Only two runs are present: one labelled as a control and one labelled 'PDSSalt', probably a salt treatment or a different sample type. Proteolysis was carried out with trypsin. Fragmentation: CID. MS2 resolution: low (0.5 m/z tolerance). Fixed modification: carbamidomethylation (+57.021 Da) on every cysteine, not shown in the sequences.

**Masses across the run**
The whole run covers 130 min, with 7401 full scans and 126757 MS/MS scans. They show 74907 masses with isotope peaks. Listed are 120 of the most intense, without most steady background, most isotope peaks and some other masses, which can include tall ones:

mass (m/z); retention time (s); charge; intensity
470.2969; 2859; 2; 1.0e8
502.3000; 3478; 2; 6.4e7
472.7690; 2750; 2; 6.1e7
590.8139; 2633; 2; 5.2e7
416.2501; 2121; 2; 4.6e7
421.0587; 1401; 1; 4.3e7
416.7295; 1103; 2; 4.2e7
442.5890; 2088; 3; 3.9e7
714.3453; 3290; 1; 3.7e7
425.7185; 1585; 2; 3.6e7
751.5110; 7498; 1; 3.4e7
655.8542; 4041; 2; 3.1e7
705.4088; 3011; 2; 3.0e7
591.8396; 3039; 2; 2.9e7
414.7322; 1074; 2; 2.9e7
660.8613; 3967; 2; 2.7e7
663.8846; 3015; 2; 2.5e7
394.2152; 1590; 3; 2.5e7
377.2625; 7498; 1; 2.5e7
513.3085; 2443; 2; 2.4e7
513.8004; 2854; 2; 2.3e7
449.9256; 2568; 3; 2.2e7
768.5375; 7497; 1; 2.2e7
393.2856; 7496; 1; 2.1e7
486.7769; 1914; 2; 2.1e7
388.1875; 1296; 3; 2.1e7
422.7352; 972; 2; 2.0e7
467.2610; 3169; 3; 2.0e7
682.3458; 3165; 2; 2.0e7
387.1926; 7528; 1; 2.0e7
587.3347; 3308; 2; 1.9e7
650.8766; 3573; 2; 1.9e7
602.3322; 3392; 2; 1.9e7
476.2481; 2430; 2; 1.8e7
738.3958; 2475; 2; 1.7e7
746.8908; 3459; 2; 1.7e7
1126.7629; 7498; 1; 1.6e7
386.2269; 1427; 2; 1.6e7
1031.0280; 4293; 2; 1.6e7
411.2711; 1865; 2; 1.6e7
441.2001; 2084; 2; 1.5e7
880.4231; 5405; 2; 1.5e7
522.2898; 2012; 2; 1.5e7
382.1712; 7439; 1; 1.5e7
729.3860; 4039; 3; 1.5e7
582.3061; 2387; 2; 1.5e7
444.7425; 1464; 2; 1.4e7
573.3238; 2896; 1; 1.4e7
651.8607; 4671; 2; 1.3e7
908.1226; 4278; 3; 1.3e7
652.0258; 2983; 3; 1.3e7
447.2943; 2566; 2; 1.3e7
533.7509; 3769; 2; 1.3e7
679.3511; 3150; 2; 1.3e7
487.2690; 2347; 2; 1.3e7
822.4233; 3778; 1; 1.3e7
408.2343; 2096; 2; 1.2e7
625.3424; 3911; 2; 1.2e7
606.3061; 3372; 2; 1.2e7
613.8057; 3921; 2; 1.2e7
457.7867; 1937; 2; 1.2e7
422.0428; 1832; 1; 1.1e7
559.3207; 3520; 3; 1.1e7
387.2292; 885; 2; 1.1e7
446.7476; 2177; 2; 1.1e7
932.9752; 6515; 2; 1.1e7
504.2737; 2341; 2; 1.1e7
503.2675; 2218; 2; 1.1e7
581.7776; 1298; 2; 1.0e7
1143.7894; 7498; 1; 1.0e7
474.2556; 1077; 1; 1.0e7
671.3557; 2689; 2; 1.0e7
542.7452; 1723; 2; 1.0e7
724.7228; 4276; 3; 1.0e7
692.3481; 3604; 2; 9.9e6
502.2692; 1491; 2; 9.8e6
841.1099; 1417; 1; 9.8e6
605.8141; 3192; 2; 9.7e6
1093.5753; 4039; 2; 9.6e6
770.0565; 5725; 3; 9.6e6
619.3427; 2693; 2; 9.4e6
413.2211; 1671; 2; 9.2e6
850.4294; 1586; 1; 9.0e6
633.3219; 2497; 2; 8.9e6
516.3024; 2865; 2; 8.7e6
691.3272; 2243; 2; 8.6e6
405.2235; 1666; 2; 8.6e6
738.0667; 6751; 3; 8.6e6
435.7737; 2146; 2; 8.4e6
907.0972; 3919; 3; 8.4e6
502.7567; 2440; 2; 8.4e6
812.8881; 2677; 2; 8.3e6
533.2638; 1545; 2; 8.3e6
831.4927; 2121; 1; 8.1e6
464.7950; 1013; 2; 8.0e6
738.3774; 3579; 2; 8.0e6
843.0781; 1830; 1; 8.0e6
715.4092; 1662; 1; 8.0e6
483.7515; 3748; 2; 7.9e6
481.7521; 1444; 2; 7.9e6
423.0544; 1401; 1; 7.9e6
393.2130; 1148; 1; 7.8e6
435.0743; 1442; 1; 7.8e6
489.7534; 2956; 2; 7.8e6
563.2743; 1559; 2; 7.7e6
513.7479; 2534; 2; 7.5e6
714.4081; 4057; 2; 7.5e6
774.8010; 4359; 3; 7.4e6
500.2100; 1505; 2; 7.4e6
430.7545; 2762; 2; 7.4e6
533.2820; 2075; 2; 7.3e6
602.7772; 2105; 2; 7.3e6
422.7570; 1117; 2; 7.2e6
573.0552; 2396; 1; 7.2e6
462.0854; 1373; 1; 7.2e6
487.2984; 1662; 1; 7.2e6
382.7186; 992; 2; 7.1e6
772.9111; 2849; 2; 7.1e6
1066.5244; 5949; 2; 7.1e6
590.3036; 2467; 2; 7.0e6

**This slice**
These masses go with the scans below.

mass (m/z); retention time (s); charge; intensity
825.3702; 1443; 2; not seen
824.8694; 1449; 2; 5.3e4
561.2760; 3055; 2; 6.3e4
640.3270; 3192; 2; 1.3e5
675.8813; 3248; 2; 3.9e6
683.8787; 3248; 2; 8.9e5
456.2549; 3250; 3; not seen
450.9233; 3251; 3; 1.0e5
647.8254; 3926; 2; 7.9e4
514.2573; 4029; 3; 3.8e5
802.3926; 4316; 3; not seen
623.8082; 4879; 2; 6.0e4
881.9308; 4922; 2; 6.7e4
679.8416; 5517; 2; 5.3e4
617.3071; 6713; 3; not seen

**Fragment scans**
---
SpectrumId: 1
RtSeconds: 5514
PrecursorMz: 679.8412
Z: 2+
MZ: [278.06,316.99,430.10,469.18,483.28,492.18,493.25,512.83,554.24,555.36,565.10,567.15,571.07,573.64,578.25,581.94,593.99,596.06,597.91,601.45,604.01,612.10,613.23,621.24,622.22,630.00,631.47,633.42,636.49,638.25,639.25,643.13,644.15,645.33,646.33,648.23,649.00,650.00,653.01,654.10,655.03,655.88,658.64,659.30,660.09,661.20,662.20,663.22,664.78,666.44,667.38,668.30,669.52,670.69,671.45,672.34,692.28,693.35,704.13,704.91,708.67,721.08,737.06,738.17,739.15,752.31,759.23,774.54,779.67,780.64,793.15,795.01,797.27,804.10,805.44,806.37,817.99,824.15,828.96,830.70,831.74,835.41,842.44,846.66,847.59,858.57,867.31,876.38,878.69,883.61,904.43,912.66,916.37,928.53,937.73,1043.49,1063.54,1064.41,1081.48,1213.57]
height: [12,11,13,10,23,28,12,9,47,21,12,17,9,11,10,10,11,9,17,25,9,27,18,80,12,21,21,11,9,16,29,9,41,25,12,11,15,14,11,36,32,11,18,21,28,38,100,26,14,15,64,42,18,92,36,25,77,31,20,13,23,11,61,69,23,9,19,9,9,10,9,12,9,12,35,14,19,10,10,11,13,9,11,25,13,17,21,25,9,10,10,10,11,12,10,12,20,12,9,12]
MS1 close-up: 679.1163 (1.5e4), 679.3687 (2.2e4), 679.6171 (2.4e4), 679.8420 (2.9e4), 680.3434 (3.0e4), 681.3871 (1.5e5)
Interpretation: (pyro)-QGWQALAETIMK, high
Ions assigned: 278.06 (y2); 492.18 (y4); 621.24 (y5); 692.28 (y6); 805.44 (y7); 876.38 (y8); 483.28 (b4); 554.24 (b5); 667.38 (b6); 738.17 (b7); 867.31 (b8); 1081.48 (b10); 1063.54 (b10-H2O); 670.69 (parent-H2O(2+)); 493.25 (y4+i); 555.36 (b5+i); 622.22 (y5+i); 693.35 (y6+i); 739.15 (b7+i); 806.37 (y7+i)

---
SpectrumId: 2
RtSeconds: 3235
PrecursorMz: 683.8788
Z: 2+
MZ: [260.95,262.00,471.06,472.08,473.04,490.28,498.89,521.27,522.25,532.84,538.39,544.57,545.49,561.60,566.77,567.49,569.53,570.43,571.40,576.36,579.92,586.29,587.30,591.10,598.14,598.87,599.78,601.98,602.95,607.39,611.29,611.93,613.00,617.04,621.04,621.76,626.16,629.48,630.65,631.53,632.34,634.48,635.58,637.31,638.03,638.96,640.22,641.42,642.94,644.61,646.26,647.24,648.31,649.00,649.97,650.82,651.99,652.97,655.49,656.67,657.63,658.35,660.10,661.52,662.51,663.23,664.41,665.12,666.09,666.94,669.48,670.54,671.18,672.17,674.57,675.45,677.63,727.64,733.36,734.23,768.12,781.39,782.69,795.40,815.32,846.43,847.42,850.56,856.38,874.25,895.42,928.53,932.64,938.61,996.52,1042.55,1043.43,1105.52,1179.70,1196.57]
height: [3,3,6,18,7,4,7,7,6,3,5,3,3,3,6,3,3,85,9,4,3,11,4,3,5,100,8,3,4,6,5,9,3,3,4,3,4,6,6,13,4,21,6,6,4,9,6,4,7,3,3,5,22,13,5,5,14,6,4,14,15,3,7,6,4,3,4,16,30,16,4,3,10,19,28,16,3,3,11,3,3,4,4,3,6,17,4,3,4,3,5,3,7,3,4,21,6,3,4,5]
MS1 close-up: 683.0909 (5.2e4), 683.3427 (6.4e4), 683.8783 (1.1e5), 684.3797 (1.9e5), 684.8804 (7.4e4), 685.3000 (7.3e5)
Interpretation: VAGPPVIM(ox)NPISR, high
Ions assigned: 586.29 (y5); 733.36 (y6); 846.43 (y7); 1042.55 (y9); 570.43 (y10(2+)); 1196.57 (y11); 598.87 (y11(2+)); 521.27 (b6); 781.39 (b8); 895.42 (b9); 1105.52 (b11); 634.48 (y12(2+) or b7); 587.30 (y5+i); 734.23 (y6+i); 847.42 (y7+i); 1043.43 (y9+i)

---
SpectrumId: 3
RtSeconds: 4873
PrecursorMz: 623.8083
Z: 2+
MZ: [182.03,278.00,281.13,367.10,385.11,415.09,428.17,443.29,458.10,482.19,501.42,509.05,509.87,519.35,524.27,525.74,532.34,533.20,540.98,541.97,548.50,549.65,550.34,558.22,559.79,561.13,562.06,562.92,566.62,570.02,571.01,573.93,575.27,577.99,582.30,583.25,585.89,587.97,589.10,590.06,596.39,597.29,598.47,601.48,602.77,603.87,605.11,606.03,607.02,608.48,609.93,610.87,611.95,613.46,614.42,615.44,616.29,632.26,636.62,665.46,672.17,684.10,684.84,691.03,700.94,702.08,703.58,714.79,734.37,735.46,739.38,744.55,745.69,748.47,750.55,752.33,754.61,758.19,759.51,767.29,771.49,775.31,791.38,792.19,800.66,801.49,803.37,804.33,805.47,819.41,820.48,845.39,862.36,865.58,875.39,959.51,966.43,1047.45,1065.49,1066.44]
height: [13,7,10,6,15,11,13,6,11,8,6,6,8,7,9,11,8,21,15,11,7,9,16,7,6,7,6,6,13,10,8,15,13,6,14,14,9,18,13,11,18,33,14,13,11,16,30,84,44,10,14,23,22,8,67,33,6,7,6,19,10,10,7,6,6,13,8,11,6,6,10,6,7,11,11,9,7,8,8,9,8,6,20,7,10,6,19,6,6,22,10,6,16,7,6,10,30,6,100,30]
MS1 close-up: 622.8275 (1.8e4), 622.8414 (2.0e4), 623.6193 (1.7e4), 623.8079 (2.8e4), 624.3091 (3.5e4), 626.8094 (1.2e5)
Interpretation: no peptide assigned

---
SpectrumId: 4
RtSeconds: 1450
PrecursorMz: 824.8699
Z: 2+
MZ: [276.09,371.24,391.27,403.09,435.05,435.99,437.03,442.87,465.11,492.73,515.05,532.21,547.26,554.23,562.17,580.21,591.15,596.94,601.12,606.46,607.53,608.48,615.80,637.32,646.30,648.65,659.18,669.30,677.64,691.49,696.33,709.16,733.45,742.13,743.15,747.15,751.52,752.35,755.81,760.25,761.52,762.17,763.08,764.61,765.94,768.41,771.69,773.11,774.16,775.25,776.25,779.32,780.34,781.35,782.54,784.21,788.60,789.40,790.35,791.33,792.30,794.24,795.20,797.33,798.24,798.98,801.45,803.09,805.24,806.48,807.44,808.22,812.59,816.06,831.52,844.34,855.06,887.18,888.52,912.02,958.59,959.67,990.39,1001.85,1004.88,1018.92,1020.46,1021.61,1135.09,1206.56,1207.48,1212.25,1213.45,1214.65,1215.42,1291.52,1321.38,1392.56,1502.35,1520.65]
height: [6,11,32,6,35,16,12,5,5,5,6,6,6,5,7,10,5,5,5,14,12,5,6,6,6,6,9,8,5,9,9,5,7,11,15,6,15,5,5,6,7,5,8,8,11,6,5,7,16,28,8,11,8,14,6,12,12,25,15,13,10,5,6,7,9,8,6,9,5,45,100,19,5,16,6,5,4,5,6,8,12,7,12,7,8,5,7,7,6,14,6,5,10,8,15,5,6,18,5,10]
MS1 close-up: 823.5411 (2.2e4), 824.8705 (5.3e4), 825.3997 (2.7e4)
Interpretation: KQADTDAYTYSEEK, medium
Ions assigned: 276.09 (y2); 990.39 (y8); 1206.56 (y10); 1321.38 (y11); 1392.56 (y12); 1520.65 (y13); 659.18 (b6); 637.32 (y5-H2O); 816.06 (parent-H2O(2+)); 1207.48 (y10+i)

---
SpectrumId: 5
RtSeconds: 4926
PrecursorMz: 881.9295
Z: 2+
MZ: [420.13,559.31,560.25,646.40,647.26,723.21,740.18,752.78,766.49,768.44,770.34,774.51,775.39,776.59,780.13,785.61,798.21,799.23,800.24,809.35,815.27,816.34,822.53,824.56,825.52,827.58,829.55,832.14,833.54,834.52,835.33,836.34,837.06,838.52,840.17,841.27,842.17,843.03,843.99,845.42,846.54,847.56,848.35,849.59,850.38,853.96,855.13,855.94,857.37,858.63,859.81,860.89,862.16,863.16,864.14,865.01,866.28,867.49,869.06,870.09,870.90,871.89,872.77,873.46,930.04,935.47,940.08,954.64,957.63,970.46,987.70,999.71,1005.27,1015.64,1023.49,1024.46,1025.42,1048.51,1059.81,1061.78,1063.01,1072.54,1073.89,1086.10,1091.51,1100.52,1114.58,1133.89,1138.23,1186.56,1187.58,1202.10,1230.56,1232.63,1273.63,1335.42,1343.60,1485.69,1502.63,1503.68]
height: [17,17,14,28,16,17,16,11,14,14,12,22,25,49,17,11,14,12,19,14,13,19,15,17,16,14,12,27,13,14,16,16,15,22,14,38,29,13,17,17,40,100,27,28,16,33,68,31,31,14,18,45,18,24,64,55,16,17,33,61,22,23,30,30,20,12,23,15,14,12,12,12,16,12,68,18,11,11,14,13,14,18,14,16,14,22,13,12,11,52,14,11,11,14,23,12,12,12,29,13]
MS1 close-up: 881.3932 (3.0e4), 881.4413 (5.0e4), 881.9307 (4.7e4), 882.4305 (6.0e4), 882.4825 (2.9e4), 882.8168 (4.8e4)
Interpretation: IFDNSYFTELLSGEK, high
Ions assigned: 420.13 (y4); 646.40 (y6); 775.39 (y7); 1023.49 (y9); 1186.56 (y10); 1273.63 (y11); 1502.63 (y13); 740.18 (b6); 1230.56 (b10); 1343.60 (b11); 1485.69 (y13-NH3); 559.31 (b5-H2O); 723.21 (b6-NH3); 647.26 (y6+i); 1024.46 (y9+i); 1187.58 (y10+i); 1503.68 (y13+i)

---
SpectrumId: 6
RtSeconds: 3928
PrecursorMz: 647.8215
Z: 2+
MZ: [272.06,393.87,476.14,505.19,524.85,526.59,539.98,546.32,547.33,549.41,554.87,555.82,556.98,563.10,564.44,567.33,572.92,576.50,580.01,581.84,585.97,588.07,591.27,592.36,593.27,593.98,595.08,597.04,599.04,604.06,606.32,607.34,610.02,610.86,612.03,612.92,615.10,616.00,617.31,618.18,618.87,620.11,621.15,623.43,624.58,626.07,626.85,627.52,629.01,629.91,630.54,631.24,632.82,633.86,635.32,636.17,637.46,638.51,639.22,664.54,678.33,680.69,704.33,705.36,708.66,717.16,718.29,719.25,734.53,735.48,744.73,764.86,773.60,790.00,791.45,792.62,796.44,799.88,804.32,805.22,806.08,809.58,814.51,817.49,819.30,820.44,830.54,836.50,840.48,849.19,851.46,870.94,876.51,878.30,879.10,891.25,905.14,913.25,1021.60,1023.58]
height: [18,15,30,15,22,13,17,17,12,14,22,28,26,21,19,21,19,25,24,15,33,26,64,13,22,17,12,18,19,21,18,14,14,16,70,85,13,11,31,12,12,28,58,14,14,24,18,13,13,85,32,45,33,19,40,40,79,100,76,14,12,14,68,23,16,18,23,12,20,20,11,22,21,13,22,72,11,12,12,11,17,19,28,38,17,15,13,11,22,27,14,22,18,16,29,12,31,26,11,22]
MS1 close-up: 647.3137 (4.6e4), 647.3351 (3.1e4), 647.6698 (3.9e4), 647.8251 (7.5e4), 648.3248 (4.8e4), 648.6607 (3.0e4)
Interpretation: GESGFILDGFPR, high
Ions assigned: 272.06 (y2); 476.14 (y4); 704.33 (y6); 817.49 (y7); 1021.60 (y9); 819.30 (b8); 591.27 (y5 or b6); 638.51 (parent-H2O(2+)); 705.36 (y6+i)

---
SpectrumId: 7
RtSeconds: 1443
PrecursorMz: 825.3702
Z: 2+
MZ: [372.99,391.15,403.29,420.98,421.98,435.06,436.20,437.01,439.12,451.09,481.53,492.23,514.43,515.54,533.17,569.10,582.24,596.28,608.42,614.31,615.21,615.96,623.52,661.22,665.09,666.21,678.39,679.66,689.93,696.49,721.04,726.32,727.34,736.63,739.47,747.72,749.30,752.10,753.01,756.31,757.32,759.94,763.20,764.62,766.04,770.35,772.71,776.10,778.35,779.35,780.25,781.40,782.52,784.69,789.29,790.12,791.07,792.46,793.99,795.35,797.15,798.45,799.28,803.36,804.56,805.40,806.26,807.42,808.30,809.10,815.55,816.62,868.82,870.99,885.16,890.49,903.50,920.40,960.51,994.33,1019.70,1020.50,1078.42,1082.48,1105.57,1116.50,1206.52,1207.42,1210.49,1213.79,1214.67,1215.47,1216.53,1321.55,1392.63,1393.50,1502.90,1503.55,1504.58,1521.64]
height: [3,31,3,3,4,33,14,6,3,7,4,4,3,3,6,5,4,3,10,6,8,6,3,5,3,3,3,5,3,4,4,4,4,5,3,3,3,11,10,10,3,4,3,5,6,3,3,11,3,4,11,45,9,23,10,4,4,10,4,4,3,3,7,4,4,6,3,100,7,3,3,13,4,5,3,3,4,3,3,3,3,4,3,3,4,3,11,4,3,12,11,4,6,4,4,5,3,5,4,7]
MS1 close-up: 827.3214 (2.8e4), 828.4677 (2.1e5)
Interpretation: KQADTDAYTYSEEK via the M+1 peak, low
Ions assigned: 492.23 (y4); 756.31 (y6); 1105.57 (y9); 1206.52 (y10); 1321.55 (y11); 1392.63 (y12); 994.33 (b9); 752.10 (b13(2+) or y13-H2O(2+)); 757.32 (y6+i); 1207.42 (y10+i)

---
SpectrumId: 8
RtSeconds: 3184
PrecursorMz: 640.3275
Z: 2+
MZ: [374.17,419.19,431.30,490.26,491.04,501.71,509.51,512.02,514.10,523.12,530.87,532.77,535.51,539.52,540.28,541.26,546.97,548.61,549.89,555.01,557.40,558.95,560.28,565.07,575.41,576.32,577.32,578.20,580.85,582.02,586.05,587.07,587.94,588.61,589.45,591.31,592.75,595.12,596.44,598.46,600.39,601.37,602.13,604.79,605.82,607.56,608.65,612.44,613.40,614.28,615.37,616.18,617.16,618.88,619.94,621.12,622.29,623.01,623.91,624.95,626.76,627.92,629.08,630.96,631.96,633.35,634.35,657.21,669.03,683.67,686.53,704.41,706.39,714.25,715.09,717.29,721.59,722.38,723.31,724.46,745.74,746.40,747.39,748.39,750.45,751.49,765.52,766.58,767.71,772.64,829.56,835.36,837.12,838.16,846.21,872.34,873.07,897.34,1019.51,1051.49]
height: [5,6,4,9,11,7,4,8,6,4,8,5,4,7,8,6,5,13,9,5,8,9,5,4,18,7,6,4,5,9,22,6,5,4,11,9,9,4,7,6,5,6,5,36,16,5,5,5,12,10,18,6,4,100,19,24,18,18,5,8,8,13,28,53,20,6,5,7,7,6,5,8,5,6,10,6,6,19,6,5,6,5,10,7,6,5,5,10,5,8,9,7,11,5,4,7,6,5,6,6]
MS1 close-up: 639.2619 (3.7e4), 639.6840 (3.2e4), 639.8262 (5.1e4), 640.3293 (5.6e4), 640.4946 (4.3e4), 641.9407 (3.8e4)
Interpretation: SLENLFGSGGAAR via the M+1 peak, medium
Ions assigned: 374.17 (y4); 431.30 (y5); 575.41 (y7); 722.38 (y8); 835.36 (y9); 704.41 (b6); 540.28 (b5-NH3); 630.96 (parent-H2O(2+)); 576.32 (y7+i); 723.31 (y8+i)

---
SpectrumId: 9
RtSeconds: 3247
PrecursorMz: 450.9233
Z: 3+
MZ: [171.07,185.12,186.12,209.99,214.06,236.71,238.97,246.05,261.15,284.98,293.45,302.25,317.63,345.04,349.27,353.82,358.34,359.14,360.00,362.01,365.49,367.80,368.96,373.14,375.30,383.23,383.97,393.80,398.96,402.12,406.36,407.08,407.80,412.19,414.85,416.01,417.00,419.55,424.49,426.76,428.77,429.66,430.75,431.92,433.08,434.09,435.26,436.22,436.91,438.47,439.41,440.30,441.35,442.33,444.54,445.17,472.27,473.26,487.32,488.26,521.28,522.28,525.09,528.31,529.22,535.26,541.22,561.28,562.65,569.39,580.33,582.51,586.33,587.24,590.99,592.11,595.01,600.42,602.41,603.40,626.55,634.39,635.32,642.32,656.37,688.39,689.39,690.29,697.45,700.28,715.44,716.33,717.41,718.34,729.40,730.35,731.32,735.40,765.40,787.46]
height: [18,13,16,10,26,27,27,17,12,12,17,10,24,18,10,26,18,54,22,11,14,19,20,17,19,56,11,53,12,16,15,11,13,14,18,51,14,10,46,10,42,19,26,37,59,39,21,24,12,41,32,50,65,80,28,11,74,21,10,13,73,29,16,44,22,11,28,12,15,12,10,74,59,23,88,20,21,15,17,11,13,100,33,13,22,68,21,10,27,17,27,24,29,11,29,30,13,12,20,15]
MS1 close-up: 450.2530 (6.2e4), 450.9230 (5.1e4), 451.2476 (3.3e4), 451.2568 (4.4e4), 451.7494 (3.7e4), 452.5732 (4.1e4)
Relative to scan 2, this peptide measures about 15.99 Da lighter. Shared peaks include scan 2's b6 and y5. Shifted by that mass, divided by the ion's charge: scan 2's b8 to 765.40, y6 to 717.41, y11(2+) to 590.99.
Interpretation: VAGPPVIMNPISR, high
Ions assigned: 375.30 (y3); 472.27 (y4); 586.33 (y5); 717.41 (y6); 359.14 (y6(2+)); 416.01 (y7(2+)); 590.99 (y11(2+)); 626.55 (y12(2+)); 171.07 (b2); 521.28 (b6); 261.15 (b6(2+)); 634.39 (b7); 765.40 (b8); 383.23 (b8(2+)); 440.30 (b9(2+)); 473.26 (y4+i); 522.28 (b6+i); 587.24 (y5+i); 635.32 (b7+i); 718.34 (y6+i)

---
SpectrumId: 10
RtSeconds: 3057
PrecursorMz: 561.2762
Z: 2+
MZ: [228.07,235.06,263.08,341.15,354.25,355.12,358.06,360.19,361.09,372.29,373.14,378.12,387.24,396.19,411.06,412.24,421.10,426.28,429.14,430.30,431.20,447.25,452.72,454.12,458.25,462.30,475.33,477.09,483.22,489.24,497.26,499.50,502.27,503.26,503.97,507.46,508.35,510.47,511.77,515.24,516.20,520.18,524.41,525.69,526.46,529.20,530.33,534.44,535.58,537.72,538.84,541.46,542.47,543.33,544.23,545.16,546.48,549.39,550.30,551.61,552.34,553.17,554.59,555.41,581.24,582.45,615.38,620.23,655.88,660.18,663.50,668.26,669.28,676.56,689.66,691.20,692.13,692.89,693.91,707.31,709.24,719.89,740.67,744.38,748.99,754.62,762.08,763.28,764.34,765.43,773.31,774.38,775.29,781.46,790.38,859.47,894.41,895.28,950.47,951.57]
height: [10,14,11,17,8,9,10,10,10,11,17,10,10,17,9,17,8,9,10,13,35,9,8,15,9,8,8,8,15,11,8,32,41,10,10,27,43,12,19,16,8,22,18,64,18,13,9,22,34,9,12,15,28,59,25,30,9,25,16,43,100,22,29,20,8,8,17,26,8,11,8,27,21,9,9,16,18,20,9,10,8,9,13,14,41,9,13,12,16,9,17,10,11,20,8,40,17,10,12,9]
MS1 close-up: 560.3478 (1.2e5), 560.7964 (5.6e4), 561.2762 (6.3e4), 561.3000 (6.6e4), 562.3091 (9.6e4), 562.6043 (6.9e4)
Interpretation: DFDELAANVK, high
Ions assigned: 360.19 (y3); 431.20 (y4); 502.27 (y5); 615.38 (y6); 744.38 (y7); 859.47 (y8); 263.08 (b2); 378.12 (b3); 620.23 (b5); 691.20 (b6); 421.10 (y8-H2O(2+)); 489.24 (b4-H2O); 235.06 (a2); 552.34 (parent-H2O(2+)); 503.26 (y5+i)

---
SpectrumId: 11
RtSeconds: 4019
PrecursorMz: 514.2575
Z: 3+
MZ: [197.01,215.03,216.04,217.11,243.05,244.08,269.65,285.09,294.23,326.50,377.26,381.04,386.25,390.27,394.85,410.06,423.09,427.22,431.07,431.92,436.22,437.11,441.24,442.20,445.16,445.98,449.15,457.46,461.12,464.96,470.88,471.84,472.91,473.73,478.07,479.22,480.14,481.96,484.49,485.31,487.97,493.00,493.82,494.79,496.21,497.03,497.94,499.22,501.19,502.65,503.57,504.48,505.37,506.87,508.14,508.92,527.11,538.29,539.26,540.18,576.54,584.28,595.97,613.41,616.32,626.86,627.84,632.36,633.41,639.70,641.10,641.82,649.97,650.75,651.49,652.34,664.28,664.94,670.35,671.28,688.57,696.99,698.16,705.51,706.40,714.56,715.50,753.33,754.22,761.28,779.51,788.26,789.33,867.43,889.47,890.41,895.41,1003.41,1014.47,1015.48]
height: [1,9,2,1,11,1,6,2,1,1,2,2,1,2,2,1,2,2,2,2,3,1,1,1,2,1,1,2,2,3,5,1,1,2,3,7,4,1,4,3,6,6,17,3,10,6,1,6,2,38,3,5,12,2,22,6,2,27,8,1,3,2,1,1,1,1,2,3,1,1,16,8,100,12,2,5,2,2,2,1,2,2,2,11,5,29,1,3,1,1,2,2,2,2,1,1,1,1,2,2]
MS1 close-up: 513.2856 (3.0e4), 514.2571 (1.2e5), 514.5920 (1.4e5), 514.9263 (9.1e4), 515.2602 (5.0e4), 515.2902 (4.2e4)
Interpretation: LEFHFNTNPFFK, high
Ions assigned: 538.29 (y4); 652.34 (y5); 753.33 (y6); 1014.47 (y8); 508.14 (y8(2+)); 576.54 (y9(2+)); 649.97 (y10(2+)); 714.56 (y11(2+)); 243.05 (b2); 390.27 (b3); 788.26 (b6); 394.85 (b6(2+)); 502.65 (b8(2+)); 641.10 (y10-H2O(2+)); 705.51 (y11-H2O(2+)); 215.03 (a2); 539.26 (y4+i); 754.22 (y6+i)

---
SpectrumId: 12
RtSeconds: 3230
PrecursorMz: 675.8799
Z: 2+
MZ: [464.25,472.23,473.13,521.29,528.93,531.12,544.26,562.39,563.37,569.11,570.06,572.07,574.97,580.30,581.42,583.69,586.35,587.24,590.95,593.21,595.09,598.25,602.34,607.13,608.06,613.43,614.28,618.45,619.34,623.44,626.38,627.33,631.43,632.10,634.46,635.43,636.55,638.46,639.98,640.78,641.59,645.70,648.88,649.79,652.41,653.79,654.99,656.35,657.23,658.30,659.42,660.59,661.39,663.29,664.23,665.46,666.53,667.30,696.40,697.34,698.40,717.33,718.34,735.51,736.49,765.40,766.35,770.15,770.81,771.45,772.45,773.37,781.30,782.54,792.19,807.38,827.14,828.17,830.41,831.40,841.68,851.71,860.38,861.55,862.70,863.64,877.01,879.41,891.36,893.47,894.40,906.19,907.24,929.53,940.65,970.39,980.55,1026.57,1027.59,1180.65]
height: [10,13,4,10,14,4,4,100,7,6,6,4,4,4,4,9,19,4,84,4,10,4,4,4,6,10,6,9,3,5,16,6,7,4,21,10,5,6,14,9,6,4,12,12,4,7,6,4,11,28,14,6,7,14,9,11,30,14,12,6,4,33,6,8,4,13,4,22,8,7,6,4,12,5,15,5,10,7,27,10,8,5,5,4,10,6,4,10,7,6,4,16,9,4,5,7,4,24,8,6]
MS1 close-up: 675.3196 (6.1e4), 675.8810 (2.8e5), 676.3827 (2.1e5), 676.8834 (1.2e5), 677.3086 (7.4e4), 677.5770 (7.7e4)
The same neutral mass as scan 9, in a different charge state and at about the same time. Shared peaks include that scan's b6, b7, b8, y4, y5, y6, y11(2+) and y12(2+).
Interpretation: VAGPPVIMNPISR, high
Ions assigned: 472.23 (y4); 586.35 (y5); 717.33 (y6); 830.41 (y7); 929.53 (y8); 1026.57 (y9); 562.39 (y10(2+)); 1180.65 (y11); 590.95 (y11(2+)); 626.38 (y12(2+)); 521.29 (b6); 634.46 (b7); 765.40 (b8); 879.41 (b9); 666.53 (parent-H2O(2+)); 473.13 (y4+i); 587.24 (y5+i); 635.43 (b7+i); 718.34 (y6+i); 766.35 (b8+i); 831.40 (y7+i); 1027.59 (y9+i)

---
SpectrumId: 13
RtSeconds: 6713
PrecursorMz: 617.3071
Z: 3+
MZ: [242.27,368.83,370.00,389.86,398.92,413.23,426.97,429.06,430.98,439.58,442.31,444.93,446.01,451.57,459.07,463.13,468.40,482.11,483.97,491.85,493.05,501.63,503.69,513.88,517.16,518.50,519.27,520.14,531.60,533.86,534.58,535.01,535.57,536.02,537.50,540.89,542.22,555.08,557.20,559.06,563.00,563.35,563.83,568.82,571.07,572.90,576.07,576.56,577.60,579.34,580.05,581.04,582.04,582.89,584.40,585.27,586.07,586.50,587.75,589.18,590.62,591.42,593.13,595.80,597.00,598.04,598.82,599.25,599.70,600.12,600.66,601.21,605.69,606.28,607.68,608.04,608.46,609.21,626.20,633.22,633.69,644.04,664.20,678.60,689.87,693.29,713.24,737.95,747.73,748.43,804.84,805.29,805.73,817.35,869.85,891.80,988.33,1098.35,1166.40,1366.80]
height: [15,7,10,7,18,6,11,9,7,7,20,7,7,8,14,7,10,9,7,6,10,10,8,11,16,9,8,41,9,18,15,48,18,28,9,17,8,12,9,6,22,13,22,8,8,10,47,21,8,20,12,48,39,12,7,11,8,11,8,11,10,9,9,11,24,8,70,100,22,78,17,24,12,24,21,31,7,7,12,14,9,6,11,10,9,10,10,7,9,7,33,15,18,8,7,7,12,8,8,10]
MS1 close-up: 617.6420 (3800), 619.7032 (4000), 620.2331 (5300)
Interpretation: unknown

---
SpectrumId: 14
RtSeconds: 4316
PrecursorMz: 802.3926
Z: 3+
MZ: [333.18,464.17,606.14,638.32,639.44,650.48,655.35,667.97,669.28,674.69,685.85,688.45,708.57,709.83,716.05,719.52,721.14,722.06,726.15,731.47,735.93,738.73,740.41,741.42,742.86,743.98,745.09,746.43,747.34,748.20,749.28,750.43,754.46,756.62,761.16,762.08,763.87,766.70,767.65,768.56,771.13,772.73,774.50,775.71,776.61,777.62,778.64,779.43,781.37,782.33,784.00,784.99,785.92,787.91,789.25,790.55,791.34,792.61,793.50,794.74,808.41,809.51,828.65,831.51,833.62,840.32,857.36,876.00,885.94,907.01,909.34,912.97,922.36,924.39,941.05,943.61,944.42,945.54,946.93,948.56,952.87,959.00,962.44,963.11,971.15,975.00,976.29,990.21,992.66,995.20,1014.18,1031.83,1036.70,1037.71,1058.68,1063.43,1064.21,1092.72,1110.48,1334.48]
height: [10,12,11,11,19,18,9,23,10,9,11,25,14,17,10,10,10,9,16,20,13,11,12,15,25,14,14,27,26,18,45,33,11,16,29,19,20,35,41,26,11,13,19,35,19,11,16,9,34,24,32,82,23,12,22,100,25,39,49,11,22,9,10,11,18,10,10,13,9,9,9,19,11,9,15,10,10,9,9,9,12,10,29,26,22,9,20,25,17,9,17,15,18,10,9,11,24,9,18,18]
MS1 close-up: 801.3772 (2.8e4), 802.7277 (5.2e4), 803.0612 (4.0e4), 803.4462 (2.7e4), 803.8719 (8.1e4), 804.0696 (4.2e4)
Interpretation: PAAADVIGIDLGTTNSCVSVMEGK, fairly high
Ions assigned: 333.18 (y3); 464.17 (y4); 650.48 (y6); 909.34 (y8); 1110.48 (y10); 941.05 (y18(2+)); 638.32 (b7); 808.41 (b9); 1036.70 (b11); 749.28 (y7 or b16(2+)); 790.55 (y15-H2O(2+) or b9-H2O); 809.51 (b9+i); 1037.71 (b11+i)

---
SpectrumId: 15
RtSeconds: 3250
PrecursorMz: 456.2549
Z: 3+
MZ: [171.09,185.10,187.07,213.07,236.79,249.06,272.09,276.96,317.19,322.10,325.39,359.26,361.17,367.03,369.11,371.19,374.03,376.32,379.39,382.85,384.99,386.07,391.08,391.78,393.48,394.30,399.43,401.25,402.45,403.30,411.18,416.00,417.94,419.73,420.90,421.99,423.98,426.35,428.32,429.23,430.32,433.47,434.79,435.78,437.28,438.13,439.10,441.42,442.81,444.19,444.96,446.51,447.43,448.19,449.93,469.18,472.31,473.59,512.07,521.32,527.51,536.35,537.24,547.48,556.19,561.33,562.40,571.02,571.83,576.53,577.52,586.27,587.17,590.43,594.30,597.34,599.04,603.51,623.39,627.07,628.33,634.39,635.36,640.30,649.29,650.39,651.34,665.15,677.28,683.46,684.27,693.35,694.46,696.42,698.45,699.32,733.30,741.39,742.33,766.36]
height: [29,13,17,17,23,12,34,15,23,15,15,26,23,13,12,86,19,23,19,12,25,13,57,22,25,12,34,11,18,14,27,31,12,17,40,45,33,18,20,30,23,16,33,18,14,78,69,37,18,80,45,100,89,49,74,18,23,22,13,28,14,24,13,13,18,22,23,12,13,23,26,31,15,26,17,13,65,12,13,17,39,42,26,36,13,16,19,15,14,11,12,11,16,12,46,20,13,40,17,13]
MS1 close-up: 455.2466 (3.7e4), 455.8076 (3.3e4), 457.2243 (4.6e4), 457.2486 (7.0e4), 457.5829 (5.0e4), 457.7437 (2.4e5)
The same neutral mass as scan 2, in a different charge state and at about the same time. Recurring here: scan 2's b6, y5, y6 and y11(2+).
Interpretation: VAGPPVIM(ox)NPISR, fairly high
Ions assigned: 472.31 (y4); 586.27 (y5); 733.30 (y6); 423.98 (y7(2+)); 599.04 (y11(2+)); 171.09 (b2); 521.32 (b6); 391.08 (b8(2+)); 634.39 (b7 or y12(2+)); 587.17 (y5+i)

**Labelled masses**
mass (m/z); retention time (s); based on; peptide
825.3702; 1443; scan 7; KQADTDAYTYSEEK via the M+1 peak (only a guess)
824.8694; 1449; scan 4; KQADTDAYTYSEEK (uncertain)
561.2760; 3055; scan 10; DFDELAANVK
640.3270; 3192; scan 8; SLENLFGSGGAAR via the M+1 peak (uncertain)
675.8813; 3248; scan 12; VAGPPVIMNPISR
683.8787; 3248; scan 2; VAGPPVIM(ox)NPISR
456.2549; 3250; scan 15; VAGPPVIM(ox)NPISR
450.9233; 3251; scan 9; VAGPPVIMNPISR
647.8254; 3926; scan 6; GESGFILDGFPR
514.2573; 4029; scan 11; LEFHFNTNPFFK
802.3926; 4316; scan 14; PAAADVIGIDLGTTNSCVSVMEGK
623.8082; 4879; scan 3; not assigned
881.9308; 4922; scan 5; IFDNSYFTELLSGEK
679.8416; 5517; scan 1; (pyro)-QGWQALAETIMK
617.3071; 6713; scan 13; not assigned